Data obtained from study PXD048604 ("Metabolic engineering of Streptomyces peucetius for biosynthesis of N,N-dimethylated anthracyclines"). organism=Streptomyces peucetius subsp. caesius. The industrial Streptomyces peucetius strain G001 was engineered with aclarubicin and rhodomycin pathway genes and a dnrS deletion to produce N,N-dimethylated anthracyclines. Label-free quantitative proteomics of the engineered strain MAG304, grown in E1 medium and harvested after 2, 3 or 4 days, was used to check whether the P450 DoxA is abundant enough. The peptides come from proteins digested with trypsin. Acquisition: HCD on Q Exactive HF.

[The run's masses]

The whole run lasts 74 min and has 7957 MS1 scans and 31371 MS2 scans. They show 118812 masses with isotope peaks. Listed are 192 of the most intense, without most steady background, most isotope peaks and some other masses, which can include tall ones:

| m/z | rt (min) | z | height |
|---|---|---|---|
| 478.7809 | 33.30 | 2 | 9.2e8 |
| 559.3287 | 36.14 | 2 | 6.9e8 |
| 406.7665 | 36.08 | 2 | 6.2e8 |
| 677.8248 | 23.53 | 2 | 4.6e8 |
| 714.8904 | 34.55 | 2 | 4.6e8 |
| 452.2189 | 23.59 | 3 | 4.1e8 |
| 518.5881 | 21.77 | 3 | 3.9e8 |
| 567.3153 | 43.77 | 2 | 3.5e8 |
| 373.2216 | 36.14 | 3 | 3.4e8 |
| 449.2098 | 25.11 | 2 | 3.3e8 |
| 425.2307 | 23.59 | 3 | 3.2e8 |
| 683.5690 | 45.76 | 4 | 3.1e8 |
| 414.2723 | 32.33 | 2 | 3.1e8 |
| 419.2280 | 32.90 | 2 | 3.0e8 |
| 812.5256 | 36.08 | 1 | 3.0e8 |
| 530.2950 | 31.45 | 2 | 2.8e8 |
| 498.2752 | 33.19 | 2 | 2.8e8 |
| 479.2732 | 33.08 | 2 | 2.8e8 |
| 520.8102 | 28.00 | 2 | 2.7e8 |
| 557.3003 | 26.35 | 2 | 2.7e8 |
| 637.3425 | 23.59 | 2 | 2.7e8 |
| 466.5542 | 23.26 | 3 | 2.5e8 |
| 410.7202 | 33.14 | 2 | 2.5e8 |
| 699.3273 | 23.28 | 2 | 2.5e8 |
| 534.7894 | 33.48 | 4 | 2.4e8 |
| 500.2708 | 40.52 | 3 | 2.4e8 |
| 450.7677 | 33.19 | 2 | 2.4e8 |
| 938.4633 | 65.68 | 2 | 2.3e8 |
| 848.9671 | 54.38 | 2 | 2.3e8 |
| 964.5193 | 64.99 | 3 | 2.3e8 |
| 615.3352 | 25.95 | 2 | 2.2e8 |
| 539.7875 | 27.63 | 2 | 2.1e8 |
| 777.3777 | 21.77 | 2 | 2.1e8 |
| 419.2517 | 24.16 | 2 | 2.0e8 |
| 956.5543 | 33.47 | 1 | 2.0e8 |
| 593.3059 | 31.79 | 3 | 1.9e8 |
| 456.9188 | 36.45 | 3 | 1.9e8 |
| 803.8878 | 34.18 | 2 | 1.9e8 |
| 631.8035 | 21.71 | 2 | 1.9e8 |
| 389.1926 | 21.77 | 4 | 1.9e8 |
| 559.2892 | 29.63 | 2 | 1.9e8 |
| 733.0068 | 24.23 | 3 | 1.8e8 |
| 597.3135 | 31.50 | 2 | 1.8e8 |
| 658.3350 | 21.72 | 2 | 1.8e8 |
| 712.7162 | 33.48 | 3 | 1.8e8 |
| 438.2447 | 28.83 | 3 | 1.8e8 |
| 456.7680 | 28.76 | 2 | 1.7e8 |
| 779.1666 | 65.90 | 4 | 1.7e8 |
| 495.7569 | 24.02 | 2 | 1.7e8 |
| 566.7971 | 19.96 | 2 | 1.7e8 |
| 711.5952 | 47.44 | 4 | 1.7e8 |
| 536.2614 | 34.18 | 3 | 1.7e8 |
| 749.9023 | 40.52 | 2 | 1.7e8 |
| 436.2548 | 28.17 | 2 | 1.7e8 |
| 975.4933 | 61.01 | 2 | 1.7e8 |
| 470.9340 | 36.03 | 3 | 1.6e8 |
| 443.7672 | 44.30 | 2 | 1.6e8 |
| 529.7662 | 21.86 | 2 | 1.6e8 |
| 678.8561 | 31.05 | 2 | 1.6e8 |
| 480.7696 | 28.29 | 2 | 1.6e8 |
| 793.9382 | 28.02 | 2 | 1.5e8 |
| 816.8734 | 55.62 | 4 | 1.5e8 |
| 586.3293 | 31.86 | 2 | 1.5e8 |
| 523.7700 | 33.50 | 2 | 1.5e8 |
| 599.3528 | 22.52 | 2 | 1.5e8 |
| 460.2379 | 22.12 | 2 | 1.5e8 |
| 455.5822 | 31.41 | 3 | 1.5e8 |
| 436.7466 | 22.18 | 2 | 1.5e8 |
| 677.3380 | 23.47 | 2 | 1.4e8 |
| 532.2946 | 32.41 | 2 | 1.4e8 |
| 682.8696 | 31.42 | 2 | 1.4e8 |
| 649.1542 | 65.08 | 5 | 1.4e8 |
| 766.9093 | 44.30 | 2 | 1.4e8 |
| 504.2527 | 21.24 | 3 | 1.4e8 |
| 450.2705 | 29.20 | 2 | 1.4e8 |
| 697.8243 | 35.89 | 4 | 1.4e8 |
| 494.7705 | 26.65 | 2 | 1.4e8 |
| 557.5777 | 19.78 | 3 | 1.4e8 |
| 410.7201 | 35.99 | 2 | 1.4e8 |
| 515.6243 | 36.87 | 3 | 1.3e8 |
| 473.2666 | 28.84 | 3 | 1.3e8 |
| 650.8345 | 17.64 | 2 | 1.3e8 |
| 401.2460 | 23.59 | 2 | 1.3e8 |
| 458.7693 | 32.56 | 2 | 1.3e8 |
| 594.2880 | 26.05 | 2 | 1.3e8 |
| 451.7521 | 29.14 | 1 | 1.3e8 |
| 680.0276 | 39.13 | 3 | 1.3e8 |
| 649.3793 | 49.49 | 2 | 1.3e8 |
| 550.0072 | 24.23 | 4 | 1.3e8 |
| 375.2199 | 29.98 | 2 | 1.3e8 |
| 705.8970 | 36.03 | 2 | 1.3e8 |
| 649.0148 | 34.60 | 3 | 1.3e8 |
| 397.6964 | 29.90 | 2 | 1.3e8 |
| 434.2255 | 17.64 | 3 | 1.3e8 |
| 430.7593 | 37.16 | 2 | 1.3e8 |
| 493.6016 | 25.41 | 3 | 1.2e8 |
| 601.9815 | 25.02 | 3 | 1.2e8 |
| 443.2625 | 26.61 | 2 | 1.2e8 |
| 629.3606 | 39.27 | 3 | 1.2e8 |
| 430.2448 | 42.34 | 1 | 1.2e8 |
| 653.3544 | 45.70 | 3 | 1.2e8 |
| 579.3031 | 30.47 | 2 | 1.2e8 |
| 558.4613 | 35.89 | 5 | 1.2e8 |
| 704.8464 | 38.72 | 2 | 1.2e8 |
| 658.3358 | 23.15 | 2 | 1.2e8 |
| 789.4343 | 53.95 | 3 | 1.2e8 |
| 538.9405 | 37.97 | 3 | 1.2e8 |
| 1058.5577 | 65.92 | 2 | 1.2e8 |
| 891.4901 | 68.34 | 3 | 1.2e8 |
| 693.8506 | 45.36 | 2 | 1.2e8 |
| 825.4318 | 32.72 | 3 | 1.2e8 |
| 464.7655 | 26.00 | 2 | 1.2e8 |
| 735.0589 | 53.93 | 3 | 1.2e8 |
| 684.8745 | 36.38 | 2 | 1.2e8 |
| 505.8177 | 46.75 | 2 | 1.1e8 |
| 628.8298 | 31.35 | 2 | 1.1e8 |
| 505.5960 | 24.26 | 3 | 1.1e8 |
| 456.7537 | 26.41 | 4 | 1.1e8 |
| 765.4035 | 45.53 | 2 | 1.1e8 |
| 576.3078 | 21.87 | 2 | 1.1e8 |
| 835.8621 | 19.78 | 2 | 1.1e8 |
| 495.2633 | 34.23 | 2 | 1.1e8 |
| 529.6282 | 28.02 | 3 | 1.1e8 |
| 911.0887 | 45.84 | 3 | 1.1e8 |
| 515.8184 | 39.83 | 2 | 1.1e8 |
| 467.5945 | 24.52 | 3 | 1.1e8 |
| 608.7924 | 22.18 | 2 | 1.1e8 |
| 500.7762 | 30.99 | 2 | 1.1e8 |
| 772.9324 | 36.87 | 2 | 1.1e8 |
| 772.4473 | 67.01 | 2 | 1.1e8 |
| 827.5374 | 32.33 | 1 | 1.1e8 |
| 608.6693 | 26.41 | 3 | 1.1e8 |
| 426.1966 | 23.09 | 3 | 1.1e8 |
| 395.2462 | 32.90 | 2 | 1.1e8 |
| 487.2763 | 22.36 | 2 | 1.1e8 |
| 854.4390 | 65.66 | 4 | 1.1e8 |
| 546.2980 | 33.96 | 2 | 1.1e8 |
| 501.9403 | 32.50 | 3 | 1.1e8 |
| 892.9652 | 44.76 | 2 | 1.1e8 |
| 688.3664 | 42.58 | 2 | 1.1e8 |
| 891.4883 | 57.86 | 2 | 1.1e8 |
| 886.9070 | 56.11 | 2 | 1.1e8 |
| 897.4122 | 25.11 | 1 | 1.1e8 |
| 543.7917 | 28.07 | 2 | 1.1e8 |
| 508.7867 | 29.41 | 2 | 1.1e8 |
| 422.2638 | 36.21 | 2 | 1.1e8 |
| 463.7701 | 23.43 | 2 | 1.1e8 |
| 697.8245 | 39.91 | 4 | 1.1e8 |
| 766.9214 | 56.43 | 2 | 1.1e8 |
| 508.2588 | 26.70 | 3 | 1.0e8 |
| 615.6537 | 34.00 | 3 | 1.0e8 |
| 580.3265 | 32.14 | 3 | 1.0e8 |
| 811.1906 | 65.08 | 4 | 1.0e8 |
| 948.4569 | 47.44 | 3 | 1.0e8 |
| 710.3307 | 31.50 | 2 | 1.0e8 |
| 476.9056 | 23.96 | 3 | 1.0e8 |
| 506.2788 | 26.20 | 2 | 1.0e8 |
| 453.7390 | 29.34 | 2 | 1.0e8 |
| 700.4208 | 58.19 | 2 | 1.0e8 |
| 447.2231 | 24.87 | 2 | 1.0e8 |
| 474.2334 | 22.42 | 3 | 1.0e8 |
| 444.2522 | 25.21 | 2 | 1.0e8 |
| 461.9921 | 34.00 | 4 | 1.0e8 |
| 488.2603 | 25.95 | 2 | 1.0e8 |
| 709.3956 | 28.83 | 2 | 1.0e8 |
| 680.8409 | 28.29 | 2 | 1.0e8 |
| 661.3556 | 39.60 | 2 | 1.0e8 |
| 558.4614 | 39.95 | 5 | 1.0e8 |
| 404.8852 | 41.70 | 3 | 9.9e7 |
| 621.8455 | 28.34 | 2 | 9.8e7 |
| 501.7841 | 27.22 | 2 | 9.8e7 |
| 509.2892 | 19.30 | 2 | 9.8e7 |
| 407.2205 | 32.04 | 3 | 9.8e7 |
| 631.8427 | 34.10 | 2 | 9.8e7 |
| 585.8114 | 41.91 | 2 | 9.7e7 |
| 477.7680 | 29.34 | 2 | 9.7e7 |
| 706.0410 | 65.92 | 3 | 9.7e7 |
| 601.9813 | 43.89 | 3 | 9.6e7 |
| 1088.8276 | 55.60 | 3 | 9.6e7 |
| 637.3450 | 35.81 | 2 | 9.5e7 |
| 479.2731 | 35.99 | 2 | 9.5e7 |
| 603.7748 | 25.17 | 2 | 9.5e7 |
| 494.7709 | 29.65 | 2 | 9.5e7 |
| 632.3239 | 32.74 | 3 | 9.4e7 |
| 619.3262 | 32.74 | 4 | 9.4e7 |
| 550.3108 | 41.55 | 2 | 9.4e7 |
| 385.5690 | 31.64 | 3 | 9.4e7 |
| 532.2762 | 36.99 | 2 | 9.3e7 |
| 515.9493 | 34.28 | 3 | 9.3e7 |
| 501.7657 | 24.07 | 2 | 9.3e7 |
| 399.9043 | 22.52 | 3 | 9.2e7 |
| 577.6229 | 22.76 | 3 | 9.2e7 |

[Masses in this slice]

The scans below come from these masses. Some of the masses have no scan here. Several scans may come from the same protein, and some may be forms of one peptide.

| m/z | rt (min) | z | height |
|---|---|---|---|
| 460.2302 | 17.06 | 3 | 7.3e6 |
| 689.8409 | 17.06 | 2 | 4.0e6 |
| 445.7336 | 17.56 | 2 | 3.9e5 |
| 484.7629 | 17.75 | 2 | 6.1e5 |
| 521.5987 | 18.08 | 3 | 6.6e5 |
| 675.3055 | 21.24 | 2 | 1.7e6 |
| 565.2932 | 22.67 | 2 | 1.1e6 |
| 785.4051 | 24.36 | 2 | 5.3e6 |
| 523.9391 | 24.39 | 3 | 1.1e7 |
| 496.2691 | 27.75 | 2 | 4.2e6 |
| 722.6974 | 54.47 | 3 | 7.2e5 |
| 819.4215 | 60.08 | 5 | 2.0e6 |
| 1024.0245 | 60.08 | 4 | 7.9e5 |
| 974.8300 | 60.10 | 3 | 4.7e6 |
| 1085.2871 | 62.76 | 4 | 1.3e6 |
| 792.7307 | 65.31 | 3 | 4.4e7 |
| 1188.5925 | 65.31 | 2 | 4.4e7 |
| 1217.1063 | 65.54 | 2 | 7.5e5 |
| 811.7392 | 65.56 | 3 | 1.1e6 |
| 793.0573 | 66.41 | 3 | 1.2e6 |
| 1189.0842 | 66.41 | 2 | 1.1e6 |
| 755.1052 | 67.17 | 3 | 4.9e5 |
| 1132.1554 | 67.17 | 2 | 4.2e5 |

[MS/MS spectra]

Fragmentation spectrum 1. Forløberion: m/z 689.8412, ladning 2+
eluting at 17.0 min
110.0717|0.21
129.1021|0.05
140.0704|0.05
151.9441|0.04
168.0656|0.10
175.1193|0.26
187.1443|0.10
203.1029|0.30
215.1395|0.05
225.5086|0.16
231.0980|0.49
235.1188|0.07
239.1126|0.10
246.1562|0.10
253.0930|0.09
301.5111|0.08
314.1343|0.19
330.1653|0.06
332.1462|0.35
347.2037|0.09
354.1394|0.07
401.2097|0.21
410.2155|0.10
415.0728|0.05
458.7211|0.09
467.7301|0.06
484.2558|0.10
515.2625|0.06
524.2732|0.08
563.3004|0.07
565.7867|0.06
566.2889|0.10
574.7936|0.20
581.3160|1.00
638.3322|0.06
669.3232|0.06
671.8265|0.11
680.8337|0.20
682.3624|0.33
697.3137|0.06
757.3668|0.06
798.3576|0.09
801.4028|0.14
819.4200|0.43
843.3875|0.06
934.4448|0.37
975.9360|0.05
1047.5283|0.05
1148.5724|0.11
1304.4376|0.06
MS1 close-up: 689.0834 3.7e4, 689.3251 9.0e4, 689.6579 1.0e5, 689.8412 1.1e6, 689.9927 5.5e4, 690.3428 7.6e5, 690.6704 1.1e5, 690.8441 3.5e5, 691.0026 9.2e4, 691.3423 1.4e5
Sequence: TETIDHTPHTAR
Probability: 99%
Labelled peaks: 110.0717 is imm H, 175.1193 is y1, 187.1443 is internal TI-CO, 203.1029 is a2, 215.1395 is internal TI, 231.0980 is b2, 235.1188 is internal PH, 239.1126 is internal HT, 246.1562 is y2, 253.0930 is internal DH, 314.1343 is b3-H2O, 330.1653 is internal TID, 332.1462 is b3, 347.2037 is y3, 354.1394 is internal DHT, 401.2097 is y7-H2O 2+, 410.2155 is y7 2+, 458.7211 is y8-H2O 2+, 467.7301 is y8 2+, 484.2558 is y4, 515.2625 is y9-H2O 2+, 524.2732 is y9 2+, 563.3004 is y5-H2O, 565.7867 is y10-H2O 2+, 566.2889 is y10-NH3 2+, 574.7936 is y10 2+, 581.3160 is y5, 669.3232 is a6, 680.8337 is precursor-H2O 2+, 682.3624 is y6, 697.3137 is b6, 798.3576 is b7, 801.4028 is y7-H2O, 819.4200 is y7, 934.4448 is y8, 1047.5283 is y9, 1148.5724 is y10

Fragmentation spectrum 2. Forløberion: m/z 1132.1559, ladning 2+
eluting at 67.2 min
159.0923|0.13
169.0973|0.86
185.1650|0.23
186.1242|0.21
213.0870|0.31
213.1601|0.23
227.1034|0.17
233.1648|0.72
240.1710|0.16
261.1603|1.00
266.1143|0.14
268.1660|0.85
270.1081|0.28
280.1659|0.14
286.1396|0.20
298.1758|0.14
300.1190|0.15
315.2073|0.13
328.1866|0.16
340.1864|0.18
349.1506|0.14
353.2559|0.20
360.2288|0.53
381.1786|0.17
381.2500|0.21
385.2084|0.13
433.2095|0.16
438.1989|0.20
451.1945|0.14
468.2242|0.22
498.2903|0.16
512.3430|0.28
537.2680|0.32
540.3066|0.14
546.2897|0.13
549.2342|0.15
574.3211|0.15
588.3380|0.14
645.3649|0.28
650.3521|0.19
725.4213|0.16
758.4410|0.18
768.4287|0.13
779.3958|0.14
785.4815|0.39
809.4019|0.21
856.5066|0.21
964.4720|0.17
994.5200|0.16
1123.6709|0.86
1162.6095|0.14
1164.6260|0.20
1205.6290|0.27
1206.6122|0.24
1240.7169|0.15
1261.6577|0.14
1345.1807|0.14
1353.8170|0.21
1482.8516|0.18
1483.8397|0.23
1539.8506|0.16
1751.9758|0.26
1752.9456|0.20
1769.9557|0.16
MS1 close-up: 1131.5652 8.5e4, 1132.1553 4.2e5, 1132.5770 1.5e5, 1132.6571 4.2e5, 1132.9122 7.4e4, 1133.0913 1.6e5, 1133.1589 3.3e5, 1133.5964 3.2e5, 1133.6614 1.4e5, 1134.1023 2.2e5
Sequence: FIVLDGLGKPTVLEGPDPAVLL
Probability: 90%
Source protein: 3-dehydroquinate synthase (aroB, A0ABY6I278)
Labelled peaks: 233.1648 is a2, 261.1603 is b2, 268.1660 is internal PAV, 270.1081 is internal GPD, 280.1659 is internal PTV-H2O, 286.1396 is internal LDG, 298.1758 is internal PTV, 328.1866 is internal VLD, 360.2288 is b3, 381.1786 is internal PDPA, 381.2500 is internal PAVL, 385.2084 is internal VLDG, 512.3430 is y5, 588.3380 is b5, 645.3649 is b6, 758.4410 is b7, 1123.6709 is b11-H2O, 1240.7169 is b12, 1353.8170 is b13, 1482.8516 is b14, 1539.8506 is b15, 1751.9758 is b17

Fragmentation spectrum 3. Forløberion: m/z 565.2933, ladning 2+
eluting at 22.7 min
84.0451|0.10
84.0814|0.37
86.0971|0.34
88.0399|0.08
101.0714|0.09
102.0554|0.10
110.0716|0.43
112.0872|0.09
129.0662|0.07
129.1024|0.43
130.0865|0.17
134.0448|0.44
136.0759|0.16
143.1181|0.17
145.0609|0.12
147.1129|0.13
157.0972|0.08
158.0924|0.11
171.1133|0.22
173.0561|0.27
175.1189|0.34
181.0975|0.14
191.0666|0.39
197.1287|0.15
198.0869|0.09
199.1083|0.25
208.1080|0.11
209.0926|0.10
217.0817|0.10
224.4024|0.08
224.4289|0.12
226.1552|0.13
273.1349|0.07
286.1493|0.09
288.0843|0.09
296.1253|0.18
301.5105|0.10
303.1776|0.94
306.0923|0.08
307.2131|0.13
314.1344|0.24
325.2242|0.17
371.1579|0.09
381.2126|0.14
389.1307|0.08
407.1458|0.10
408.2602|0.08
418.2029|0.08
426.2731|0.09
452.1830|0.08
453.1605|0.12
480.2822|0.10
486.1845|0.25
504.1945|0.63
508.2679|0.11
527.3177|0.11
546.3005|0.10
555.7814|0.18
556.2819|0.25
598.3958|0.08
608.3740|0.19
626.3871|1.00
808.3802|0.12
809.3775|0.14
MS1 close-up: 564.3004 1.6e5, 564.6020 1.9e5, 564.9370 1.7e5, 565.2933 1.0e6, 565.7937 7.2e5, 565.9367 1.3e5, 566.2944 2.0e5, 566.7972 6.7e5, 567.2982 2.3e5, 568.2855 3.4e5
Sequence: KPVTTVPTDGD
Probability: 99%
Source protein: M28 family metallopeptidase (OGH68_17675, A0ABY6IKY1)
Labelled peaks: 84.0814 is imm K-NH3, 88.0399 is imm D, 134.0448 is y1, 173.0561 is y2-H2O, 191.0666 is y2, 226.1552 is b2, 288.0843 is y3-H2O, 296.1253 is internal PTD-H2O, 306.0923 is y3, 307.2131 is b3-H2O, 314.1344 is internal PTD, 325.2242 is b3, 371.1579 is internal PTDG, 389.1307 is y4-H2O, 407.1458 is y4, 408.2602 is b4-H2O, 426.2731 is b4, 486.1845 is y5-H2O, 504.1945 is y5, 527.3177 is b5, 556.2819 is precursor-H2O 2+, 598.3958 is a6, 608.3740 is b6-H2O, 626.3871 is b6

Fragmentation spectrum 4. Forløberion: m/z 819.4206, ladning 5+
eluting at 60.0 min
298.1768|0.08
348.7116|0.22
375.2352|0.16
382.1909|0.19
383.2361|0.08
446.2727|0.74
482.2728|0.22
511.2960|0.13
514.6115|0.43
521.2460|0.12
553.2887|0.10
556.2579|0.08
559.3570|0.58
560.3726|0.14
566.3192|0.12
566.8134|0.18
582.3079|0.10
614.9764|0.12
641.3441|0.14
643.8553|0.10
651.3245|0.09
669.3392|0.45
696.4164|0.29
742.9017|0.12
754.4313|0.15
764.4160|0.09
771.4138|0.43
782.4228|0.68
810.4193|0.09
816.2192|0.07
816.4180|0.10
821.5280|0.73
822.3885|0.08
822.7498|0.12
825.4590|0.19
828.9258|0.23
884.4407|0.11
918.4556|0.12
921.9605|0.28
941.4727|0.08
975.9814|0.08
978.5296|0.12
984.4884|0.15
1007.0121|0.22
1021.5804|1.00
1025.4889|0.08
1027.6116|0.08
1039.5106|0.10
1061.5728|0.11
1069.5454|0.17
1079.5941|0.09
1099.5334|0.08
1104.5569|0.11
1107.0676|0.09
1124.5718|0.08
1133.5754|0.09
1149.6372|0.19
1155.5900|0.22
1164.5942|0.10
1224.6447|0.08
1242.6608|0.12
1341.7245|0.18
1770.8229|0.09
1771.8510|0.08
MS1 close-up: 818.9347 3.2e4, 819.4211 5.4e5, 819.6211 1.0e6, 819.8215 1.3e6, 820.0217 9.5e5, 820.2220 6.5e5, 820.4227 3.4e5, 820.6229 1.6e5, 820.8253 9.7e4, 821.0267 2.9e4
Sequence: LSSLMHLPVTYVWTHDSIGLGEDGPTHQPVEHLASLR
Probability: 90%
Not ruled out: LSALM[Oxidation]HLPVTYVWTHDSIGLGEDGPTHQPVEHLASLR, 10%
The evidence is split between these peptides.
Labelled peaks, assuming the first: 298.1768 is internal PVT, 348.7116 is y6 2+, 375.2352 is y3, 382.1909 is internal LMH, 446.2727 is y4, 511.2960 is y9 2+, 514.6115 is y14 3+, 559.3570 is y5, 566.3192 is y10-H2O 2+, 566.8134 is y10-NH3 2+, 614.9764 is y17 3+, 641.3441 is a6, 643.8553 is y11 2+, 651.3245 is b6-H2O, 669.3392 is b6, 696.4164 is y6, 742.9017 is y13 2+, 754.4313 is a7, 771.4138 is y14 2+, 782.4228 is b7, 825.4590 is y7, 828.9258 is y15 2+, 884.4407 is y16-H2O 2+, 921.9605 is y17 2+, 984.4884 is b17 2+, 1007.0121 is y19 2+, 1021.5804 is y9, 1061.5728 is b10-H2O, 1069.5454 is b19 2+, 1079.5941 is b10, 1104.5569 is y30 3+, 1107.0676 is y21 2+, 1149.6372 is y10, 1164.5942 is y22 2+, 1224.6447 is b11-H2O, 1242.6608 is b11, 1341.7245 is b12

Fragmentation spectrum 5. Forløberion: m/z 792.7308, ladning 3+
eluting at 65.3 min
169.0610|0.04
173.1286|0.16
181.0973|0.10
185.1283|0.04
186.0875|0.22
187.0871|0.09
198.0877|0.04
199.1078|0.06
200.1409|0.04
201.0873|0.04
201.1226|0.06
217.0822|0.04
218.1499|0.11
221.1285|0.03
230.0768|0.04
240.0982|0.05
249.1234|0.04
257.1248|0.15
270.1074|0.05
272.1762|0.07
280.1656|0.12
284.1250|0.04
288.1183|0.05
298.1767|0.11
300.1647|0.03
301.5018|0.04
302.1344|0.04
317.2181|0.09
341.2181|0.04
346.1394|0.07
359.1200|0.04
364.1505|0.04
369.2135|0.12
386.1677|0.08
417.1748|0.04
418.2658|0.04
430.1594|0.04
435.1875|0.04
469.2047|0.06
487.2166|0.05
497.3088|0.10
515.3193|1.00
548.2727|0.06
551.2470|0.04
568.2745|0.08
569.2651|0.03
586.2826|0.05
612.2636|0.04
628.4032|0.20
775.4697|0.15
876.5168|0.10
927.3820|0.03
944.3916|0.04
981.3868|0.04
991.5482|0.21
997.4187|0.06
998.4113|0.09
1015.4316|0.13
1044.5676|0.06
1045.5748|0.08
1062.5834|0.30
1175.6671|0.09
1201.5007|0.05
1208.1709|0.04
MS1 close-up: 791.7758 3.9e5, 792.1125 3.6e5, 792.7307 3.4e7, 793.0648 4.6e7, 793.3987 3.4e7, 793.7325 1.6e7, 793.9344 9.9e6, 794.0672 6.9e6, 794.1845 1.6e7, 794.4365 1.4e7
Sequence: NAAETVNDEAWLADTFIPTVAK
Probability: 99%
Labelled peaks: 169.0610 is b2-NH3, 181.0973 is internal PT-H2O, 185.1283 is internal LA, 186.0875 is b2, 199.1078 is internal PT, 200.1409 is y2-H2O, 201.0873 is internal AE, 201.1226 is y2-NH3, 217.0822 is internal DT, 218.1499 is y2, 221.1285 is internal TF-CO, 230.0768 is internal ND, 240.0982 is b3-NH3, 249.1234 is internal TF, 257.1248 is b3, 270.1074 is internal ADT-H2O, 280.1656 is internal PTV-H2O, 284.1250 is internal AET-H2O, 288.1183 is internal ADT, 298.1767 is internal PTV, 302.1344 is internal AET, 317.2181 is y3, 346.1394 is internal DTF-H2O, 359.1200 is internal NDE, 364.1505 is internal DTF, 369.2135 is internal PTVA, 386.1677 is b4, 418.2658 is y4, 430.1594 is internal NDEA, 435.1875 is internal ADTF, 469.2047 is b5-H2O, 487.2166 is b5, 497.3088 is y5-H2O, 515.3193 is y5, 568.2745 is b6-H2O, 586.2826 is b6, 628.4032 is y6, 775.4697 is y7, 876.5168 is y8, 944.3916 is b9, 991.5482 is y9, 997.4187 is b10-H2O, 998.4113 is b10-NH3, 1015.4316 is b10, 1044.5676 is y10-H2O, 1062.5834 is y10, 1175.6671 is y11

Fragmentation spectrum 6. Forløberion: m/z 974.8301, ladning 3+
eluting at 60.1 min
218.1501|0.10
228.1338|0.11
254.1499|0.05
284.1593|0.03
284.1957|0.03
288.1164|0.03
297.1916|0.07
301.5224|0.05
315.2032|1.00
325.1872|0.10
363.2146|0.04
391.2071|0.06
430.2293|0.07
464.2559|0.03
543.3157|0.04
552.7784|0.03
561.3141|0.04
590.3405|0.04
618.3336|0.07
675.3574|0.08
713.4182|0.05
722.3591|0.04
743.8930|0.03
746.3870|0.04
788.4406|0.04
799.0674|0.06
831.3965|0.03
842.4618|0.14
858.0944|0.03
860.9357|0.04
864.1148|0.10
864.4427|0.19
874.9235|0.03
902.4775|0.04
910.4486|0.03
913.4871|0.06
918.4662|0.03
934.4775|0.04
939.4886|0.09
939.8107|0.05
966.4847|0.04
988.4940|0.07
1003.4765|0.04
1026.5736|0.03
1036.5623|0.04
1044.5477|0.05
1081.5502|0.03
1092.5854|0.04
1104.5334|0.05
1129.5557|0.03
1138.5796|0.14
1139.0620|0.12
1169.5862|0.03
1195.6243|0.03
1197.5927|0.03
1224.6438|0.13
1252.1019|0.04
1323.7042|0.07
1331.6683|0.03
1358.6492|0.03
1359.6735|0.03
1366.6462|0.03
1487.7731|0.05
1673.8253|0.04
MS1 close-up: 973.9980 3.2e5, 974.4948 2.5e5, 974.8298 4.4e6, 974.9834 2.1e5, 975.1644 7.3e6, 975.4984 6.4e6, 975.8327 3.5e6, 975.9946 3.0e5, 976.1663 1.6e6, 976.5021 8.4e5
Sequence: not identified

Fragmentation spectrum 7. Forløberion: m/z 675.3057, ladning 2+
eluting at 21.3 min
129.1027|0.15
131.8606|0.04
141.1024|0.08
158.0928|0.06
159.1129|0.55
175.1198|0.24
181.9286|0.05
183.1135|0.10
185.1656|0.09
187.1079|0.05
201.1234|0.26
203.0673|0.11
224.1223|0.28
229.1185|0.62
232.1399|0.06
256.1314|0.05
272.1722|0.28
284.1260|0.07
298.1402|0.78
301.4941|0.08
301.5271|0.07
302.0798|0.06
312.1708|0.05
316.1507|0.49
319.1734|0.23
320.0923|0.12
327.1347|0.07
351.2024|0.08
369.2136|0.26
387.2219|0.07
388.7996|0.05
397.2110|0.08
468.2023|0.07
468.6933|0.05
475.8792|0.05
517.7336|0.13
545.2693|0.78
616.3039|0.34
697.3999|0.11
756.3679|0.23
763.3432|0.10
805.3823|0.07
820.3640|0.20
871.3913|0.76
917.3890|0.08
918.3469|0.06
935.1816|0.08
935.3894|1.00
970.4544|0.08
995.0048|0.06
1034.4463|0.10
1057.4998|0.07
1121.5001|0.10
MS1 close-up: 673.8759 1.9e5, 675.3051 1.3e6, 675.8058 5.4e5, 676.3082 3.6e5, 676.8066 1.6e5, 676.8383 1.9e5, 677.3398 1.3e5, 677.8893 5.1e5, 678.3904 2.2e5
Sequence: LDSVN[Deamidated]GM[Oxidation]APESGR
Probability: 99%
Labelled peaks: 158.0928 is y1-NH3, 159.1129 is internal SV-CO, 175.1198 is y1, 187.1079 is internal SV, 201.1234 is a2, 203.0673 is internal DS, 229.1185 is b2, 232.1399 is y2, 298.1402 is b3-H2O, 316.1507 is b3, 319.1734 is y3, 320.0923 is internal N[Deamidated]GM[Oxidation], 397.2110 is b4-H2O, 468.2023 is y9 2+, 517.7336 is y10 2+, 545.2693 is y5, 616.3039 is y6, 756.3679 is y8-CH4SO, 763.3432 is y7, 820.3640 is y8, 871.3913 is y9-CH4SO, 917.3890 is y9-H2O, 935.3894 is y9, 1057.4998 is y11-CH4SO, 1121.5001 is y11

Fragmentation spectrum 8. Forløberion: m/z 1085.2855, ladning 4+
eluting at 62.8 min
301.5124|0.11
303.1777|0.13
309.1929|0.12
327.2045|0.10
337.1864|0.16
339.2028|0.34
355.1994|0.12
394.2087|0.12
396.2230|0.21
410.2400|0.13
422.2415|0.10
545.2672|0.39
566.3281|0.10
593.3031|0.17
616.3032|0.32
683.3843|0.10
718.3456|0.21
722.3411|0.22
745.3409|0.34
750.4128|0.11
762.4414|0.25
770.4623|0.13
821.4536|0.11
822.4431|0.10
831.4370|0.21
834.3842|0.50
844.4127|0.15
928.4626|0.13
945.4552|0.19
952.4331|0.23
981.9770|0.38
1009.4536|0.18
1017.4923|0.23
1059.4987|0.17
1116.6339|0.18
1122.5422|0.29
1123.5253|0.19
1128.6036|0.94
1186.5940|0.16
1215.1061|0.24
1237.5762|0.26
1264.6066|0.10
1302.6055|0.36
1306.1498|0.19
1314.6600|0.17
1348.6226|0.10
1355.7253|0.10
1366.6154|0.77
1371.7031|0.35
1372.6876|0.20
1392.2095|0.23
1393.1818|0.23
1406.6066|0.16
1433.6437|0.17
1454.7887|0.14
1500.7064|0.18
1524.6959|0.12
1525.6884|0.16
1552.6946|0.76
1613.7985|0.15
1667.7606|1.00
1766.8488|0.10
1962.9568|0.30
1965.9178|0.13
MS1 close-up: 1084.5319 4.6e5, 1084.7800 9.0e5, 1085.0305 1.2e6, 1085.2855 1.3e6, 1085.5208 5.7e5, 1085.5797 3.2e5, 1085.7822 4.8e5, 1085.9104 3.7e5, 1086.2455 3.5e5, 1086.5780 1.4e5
Sequence: unknown

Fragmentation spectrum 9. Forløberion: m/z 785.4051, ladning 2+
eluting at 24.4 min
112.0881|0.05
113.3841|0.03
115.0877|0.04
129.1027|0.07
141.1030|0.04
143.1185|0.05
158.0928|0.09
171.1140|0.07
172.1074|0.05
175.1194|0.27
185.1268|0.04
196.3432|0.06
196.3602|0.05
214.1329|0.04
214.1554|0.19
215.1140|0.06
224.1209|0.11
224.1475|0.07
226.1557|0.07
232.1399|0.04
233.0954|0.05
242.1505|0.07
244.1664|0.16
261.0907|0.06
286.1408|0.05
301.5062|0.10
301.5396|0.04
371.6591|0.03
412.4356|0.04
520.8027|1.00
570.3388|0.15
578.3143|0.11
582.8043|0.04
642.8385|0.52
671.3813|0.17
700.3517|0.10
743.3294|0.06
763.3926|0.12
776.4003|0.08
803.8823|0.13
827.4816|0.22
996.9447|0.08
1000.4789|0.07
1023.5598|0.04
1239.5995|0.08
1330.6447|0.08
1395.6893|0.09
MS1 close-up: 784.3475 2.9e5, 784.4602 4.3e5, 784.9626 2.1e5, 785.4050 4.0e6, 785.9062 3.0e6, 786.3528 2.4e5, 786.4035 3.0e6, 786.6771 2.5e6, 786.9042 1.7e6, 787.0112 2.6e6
Sequence: VADEDGRGVTPAAVGR
Probability: 99%
Labelled peaks: 112.0881 is imm R-NH3, 143.1185 is a2, 158.0928 is y1-NH3, 171.1140 is b2, 175.1194 is y1, 215.1140 is y2-NH3, 232.1399 is y2, 242.1505 is internal AAV, 286.1408 is b3, 520.8027 is y11 2+, 570.3388 is y6, 578.3143 is y12 2+, 642.8385 is y13 2+, 671.3813 is y7, 700.3517 is y14 2+, 743.3294 is b7, 776.4003 is precursor-H2O 2+, 827.4816 is y9, 1000.4789 is b10, 1023.5598 is y11-NH3, 1239.5995 is b13, 1395.6893 is b15

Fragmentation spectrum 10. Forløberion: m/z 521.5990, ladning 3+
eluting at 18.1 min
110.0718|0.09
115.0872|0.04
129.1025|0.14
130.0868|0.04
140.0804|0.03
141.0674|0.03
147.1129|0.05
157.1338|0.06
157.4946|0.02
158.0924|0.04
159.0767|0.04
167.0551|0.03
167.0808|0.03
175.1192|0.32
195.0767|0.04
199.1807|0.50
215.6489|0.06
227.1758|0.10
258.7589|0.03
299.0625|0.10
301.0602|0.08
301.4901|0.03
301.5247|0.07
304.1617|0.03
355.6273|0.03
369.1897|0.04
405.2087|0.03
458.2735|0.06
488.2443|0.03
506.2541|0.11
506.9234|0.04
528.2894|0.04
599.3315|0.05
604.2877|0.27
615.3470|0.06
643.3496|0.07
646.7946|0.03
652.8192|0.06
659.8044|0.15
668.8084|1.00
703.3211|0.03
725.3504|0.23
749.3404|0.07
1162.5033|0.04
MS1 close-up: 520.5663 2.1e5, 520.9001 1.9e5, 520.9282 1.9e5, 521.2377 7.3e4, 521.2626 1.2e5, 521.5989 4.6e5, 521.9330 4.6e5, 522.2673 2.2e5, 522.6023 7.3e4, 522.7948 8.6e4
Sequence: IIEGGSTRNETTER
Probability: 99%
Labelled peaks: 158.0924 is y1-NH3, 175.1192 is y1, 199.1807 is a2, 227.1758 is b2, 304.1617 is y2, 405.2087 is y3, 488.2443 is y4-H2O, 506.2541 is y4, 604.2877 is y11 2+, 659.8044 is y12-H2O 2+, 668.8084 is y12 2+, 725.3504 is y13 2+, 749.3404 is y6

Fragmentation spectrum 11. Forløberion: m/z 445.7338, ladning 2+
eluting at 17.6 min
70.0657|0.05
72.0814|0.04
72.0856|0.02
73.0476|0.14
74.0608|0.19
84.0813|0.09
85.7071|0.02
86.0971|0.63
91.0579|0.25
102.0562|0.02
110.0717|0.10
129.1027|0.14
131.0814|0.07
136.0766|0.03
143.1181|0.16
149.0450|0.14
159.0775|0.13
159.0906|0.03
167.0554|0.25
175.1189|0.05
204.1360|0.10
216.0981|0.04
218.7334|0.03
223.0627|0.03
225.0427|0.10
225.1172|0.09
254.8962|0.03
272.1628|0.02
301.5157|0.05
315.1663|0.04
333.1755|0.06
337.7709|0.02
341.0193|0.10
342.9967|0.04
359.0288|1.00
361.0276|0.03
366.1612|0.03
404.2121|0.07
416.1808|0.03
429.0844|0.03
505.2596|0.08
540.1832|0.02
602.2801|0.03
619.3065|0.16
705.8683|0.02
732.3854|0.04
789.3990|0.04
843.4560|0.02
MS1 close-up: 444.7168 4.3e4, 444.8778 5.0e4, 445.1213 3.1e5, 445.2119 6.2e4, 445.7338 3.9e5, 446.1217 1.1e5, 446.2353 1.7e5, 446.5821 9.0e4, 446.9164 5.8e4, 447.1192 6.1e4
Sequence: TGINTAEGK
Probability: 99%
Source protein: 3-dehydroquinate synthase (aroB, A0ABY6I278)
Labelled peaks: 74.0608 is a1, 84.0813 is imm K-NH3, 86.0971 is imm L/I, 129.1027 is y1-H2O, 131.0814 is a2, 159.0775 is b2, 204.1360 is y2, 272.1628 is b3, 315.1663 is y3-H2O, 333.1755 is y3, 404.2121 is y4, 505.2596 is y5, 602.2801 is y6-NH3, 619.3065 is y6, 732.3854 is y7, 789.3990 is y8

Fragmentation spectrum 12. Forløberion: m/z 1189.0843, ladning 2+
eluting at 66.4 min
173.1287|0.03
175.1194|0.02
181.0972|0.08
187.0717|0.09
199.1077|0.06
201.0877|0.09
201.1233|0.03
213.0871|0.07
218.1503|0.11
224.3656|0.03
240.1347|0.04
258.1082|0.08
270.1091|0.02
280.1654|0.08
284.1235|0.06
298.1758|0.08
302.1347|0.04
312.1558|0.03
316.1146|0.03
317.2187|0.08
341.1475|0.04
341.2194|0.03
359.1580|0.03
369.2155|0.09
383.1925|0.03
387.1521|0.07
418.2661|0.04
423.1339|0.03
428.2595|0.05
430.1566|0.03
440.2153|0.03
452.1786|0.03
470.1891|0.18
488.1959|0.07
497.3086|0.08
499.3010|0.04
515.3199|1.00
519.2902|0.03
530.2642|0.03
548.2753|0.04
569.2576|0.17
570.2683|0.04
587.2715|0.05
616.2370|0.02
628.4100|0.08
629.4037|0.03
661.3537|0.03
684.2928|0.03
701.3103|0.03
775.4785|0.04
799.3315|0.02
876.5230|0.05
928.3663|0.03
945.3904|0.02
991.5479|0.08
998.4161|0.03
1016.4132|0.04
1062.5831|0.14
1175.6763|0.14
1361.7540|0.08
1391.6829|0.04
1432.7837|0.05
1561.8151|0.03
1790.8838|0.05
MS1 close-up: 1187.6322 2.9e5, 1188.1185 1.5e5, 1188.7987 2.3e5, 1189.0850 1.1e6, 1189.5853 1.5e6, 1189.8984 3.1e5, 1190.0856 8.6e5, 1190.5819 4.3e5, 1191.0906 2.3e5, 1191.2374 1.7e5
Relative to scan 5, this peptide measures about 0.98 Da heavier. Recurring here: scan 5's y4, y5, y6, y7, y8, y9, y10 and y11. Shifted by that mass: that scan's b2 to 187.0717, b3 to 258.1082, b4 to 387.1521, b5 to 488.1959, b6 to 587.2715.
Sequence: N[Deamidated]AAETVNDEAWLADTFIPTVAK
Probability: 98%
Labelled peaks: 181.0972 is internal PT-H2O, 187.0717 is b2, 199.1077 is internal PT, 201.0877 is internal AE, 201.1233 is y2-NH3, 218.1503 is y2, 258.1082 is b3, 280.1654 is internal PTV-H2O, 284.1235 is internal AET-H2O, 298.1758 is internal PTV, 302.1347 is internal AET, 316.1146 is internal DEA, 317.2187 is y3, 359.1580 is a4, 369.2155 is internal PTVA, 387.1521 is b4, 418.2661 is y4, 430.1566 is internal NDEA, 470.1891 is b5-H2O, 488.1959 is b5, 497.3086 is y5-H2O, 515.3199 is y5, 569.2576 is b6-H2O, 587.2715 is b6, 628.4100 is y6, 684.2928 is b7-NH3, 701.3103 is b7, 775.4785 is y7, 876.5230 is y8, 928.3663 is b9-NH3, 945.3904 is b9, 991.5479 is y9, 998.4161 is b10-H2O, 1016.4132 is b10, 1062.5831 is y10, 1175.6763 is y11, 1361.7540 is y12, 1432.7837 is y13, 1561.8151 is y14, 1790.8838 is y16

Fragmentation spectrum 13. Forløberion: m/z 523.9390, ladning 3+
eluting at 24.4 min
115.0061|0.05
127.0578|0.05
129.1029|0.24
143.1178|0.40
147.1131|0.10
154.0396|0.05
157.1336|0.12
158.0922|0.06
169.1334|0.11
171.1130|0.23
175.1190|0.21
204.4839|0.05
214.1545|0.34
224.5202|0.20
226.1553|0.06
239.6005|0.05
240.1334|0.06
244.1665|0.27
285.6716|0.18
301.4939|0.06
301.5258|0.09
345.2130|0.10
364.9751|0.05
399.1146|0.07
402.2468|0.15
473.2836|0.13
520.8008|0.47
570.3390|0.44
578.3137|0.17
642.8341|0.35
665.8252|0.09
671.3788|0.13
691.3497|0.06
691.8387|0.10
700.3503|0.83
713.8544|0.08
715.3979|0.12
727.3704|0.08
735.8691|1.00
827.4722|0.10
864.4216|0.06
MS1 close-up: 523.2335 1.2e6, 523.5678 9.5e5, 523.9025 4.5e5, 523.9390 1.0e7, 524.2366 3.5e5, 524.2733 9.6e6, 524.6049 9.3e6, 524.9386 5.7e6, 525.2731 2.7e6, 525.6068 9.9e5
The same neutral mass as scan 9, at another charge and at about the same time. Shared peaks include that scan's y1, y6, y7, y9, y11 2+, y12 2+, y13 2+ and y14 2+.
Sequence: VADEDGRGVTPAAVGR
Probability: 99%
Labelled peaks: 143.1178 is a2, 158.0922 is y1-NH3, 171.1130 is b2, 175.1190 is y1, 240.1334 is internal PAA, 285.6716 is y6 2+, 402.2468 is y4, 473.2836 is y5, 520.8008 is y11 2+, 570.3390 is y6, 578.3137 is y12 2+, 642.8341 is y13 2+, 671.3788 is y7, 691.3497 is y14-H2O 2+, 691.8387 is y14-NH3 2+, 700.3503 is y14 2+, 735.8691 is y15 2+, 827.4722 is y9

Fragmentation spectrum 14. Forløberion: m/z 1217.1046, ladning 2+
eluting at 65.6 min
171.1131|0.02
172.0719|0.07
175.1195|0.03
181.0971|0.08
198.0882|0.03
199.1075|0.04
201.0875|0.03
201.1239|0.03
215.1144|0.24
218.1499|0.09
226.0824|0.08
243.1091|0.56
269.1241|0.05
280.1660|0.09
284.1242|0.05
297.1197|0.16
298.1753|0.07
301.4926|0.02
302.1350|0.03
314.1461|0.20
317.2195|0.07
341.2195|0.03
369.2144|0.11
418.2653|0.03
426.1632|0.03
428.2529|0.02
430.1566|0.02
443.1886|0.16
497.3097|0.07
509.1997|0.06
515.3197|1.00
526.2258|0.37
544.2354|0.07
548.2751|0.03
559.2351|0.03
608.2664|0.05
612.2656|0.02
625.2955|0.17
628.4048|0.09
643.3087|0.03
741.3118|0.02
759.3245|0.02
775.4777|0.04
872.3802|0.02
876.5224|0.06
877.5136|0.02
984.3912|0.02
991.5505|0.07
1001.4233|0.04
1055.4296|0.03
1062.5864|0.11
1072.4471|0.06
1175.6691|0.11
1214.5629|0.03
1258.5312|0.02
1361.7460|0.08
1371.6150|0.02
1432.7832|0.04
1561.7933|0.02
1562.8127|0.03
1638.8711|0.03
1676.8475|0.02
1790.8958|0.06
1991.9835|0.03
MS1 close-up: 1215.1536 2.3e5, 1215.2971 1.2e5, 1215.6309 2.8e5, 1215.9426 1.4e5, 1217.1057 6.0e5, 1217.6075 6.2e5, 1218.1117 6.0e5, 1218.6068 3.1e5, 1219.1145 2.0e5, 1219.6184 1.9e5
Against scan 5, this peptide measures about 57.02 Da heavier. Shared peaks include scan 5's y4, y5, y6, y7, y8, y9, y10 and y11. Shifted by that mass: scan 5's b2 to 243.1091, b3 to 314.1461, b4 to 443.1886, b5 to 544.2354, b6 to 643.3087.
Sequence: [Carbamidomethyl]-NAAETVNDEAWLADTFIPTVAK
Probability: 85%
Labelled peaks: 171.1131 is internal VA, 172.0719 is b1, 181.0971 is internal PT-H2O, 199.1075 is internal PT, 201.0875 is internal AE, 201.1239 is y2-NH3, 215.1144 is a2, 218.1499 is y2, 226.0824 is b2-NH3, 243.1091 is b2, 280.1660 is internal PTV-H2O, 284.1242 is internal AET-H2O, 297.1197 is b3-NH3, 298.1753 is internal PTV, 302.1350 is internal AET, 314.1461 is b3, 317.2195 is y3, 369.2144 is internal PTVA, 418.2653 is y4, 426.1632 is b4-NH3, 430.1566 is internal NDEA, 443.1886 is b4, 497.3097 is y5-H2O, 515.3197 is y5, 526.2258 is b5-H2O, 544.2354 is b5, 625.2955 is b6-H2O, 628.4048 is y6, 643.3087 is b6, 775.4777 is y7, 872.3802 is b8, 876.5224 is y8, 984.3912 is b9-NH3, 991.5505 is y9, 1001.4233 is b9, 1055.4296 is b10-NH3, 1062.5864 is y10, 1072.4471 is b10, 1175.6691 is y11, 1258.5312 is b11, 1361.7460 is y12, 1371.6150 is b12, 1432.7832 is y13, 1676.8475 is y15, 1790.8958 is y16

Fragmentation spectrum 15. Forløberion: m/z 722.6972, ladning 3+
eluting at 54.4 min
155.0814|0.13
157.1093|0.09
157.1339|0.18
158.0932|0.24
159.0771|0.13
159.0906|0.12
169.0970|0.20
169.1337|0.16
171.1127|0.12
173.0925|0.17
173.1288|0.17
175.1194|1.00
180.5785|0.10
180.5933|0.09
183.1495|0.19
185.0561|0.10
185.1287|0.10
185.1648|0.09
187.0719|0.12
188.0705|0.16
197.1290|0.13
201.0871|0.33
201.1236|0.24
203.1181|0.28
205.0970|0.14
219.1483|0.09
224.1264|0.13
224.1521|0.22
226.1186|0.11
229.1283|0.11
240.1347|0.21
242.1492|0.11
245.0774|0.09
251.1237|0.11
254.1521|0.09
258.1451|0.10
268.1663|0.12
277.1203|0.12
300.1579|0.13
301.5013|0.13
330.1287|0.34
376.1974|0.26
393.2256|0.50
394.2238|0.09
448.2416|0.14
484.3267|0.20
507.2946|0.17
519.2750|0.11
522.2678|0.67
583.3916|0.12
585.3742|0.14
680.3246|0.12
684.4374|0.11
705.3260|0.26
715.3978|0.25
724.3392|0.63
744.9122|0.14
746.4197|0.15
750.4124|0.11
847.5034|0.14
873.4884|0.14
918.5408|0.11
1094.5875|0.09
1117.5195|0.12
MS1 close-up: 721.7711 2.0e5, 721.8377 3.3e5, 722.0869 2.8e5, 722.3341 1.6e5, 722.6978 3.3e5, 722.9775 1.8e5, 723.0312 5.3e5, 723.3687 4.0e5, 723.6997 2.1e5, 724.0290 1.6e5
Sequence: no peptide assigned

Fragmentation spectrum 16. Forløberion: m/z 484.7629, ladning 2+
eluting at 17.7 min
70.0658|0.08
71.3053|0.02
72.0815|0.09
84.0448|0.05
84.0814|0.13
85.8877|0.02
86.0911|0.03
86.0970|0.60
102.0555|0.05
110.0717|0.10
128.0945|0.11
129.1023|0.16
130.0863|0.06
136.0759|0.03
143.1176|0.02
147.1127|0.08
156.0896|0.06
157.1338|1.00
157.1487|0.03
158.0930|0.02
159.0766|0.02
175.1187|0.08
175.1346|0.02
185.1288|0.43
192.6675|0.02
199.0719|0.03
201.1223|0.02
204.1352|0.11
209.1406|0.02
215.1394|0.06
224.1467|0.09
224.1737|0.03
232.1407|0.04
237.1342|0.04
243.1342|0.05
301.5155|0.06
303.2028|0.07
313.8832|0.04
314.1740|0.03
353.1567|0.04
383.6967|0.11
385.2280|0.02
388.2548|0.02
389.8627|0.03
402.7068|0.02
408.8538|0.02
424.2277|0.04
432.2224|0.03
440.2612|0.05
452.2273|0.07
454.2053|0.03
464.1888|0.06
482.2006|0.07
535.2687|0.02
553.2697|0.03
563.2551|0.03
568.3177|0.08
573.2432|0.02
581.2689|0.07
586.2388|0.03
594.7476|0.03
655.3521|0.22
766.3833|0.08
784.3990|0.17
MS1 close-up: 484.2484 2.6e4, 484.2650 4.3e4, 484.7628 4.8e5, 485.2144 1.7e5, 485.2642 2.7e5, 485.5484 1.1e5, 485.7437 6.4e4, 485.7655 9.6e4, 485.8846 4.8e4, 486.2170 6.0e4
Sequence: ALESGAHVGK
Probability: 99%
Labelled peaks: 72.0815 is imm V, 84.0448 is imm E-H2O, 84.0814 is imm K-NH3, 86.0970 is imm L/I, 102.0555 is imm E, 110.0717 is imm H, 129.1023 is y1-H2O, 130.0863 is y1-NH3, 147.1127 is y1, 157.1338 is a2, 185.1288 is b2, 204.1352 is y2, 209.1406 is internal HV-CO, 215.1394 is internal LE-CO, 237.1342 is internal HV, 243.1342 is internal LE, 303.2028 is y3, 314.1740 is b3, 353.1567 is internal SGAH, 383.6967 is y8-H2O 2+, 402.7068 is b9-H2O 2+, 440.2612 is y4, 568.3177 is y6, 655.3521 is y7, 766.3833 is y8-H2O, 784.3990 is y8

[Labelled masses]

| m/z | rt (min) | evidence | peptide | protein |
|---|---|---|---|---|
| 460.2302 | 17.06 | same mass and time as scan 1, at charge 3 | TETIDHTPHTAR | - |
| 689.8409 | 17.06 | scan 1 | TETIDHTPHTAR | - |
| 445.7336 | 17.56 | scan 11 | TGINTAEGK | aroB |
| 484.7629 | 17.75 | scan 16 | ALESGAHVGK | - |
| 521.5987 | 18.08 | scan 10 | IIEGGSTRNETTER | - |
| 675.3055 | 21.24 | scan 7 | LDSVN[Deamidated]GM[Oxidation]APESGR | - |
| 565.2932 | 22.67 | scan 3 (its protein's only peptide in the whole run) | KPVTTVPTDGD | M28 family metallopeptidase (A0ABY6IKY1) (rests on one peptide) |
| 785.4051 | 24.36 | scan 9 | VADEDGRGVTPAAVGR | - |
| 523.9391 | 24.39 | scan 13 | VADEDGRGVTPAAVGR | - |
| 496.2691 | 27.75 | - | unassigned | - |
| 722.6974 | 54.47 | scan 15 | unassigned | - |
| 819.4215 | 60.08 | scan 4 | LSSLMHLPVTYVWTHDSIGLGEDGPTHQPVEHLASLR | - |
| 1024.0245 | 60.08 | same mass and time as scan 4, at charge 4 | LSSLMHLPVTYVWTHDSIGLGEDGPTHQPVEHLASLR | - |
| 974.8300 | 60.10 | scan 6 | unassigned | - |
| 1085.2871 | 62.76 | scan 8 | unassigned | - |
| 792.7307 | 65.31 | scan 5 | NAAETVNDEAWLADTFIPTVAK | - |
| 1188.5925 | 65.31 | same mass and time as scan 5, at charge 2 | NAAETVNDEAWLADTFIPTVAK | - |
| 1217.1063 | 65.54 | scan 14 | [Carbamidomethyl]-NAAETVNDEAWLADTFIPTVAK | - |
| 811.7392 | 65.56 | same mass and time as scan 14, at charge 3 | [Carbamidomethyl]-NAAETVNDEAWLADTFIPTVAK | - |
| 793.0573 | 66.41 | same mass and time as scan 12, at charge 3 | N[Deamidated]AAETVNDEAWLADTFIPTVAK | - |
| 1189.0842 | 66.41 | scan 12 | N[Deamidated]AAETVNDEAWLADTFIPTVAK | - |
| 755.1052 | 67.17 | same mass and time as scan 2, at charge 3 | FIVLDGLGKPTVLEGPDPAVLL | aroB |
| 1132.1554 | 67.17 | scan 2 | FIVLDGLGKPTVLEGPDPAVLL | aroB |

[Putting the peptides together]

- Scans 2 and 11: 2 peptides of 3-dehydroquinate synthase (aroB, A0ABY6I278). These scans cover residues 148-156 and 335-356 of its 364 residues.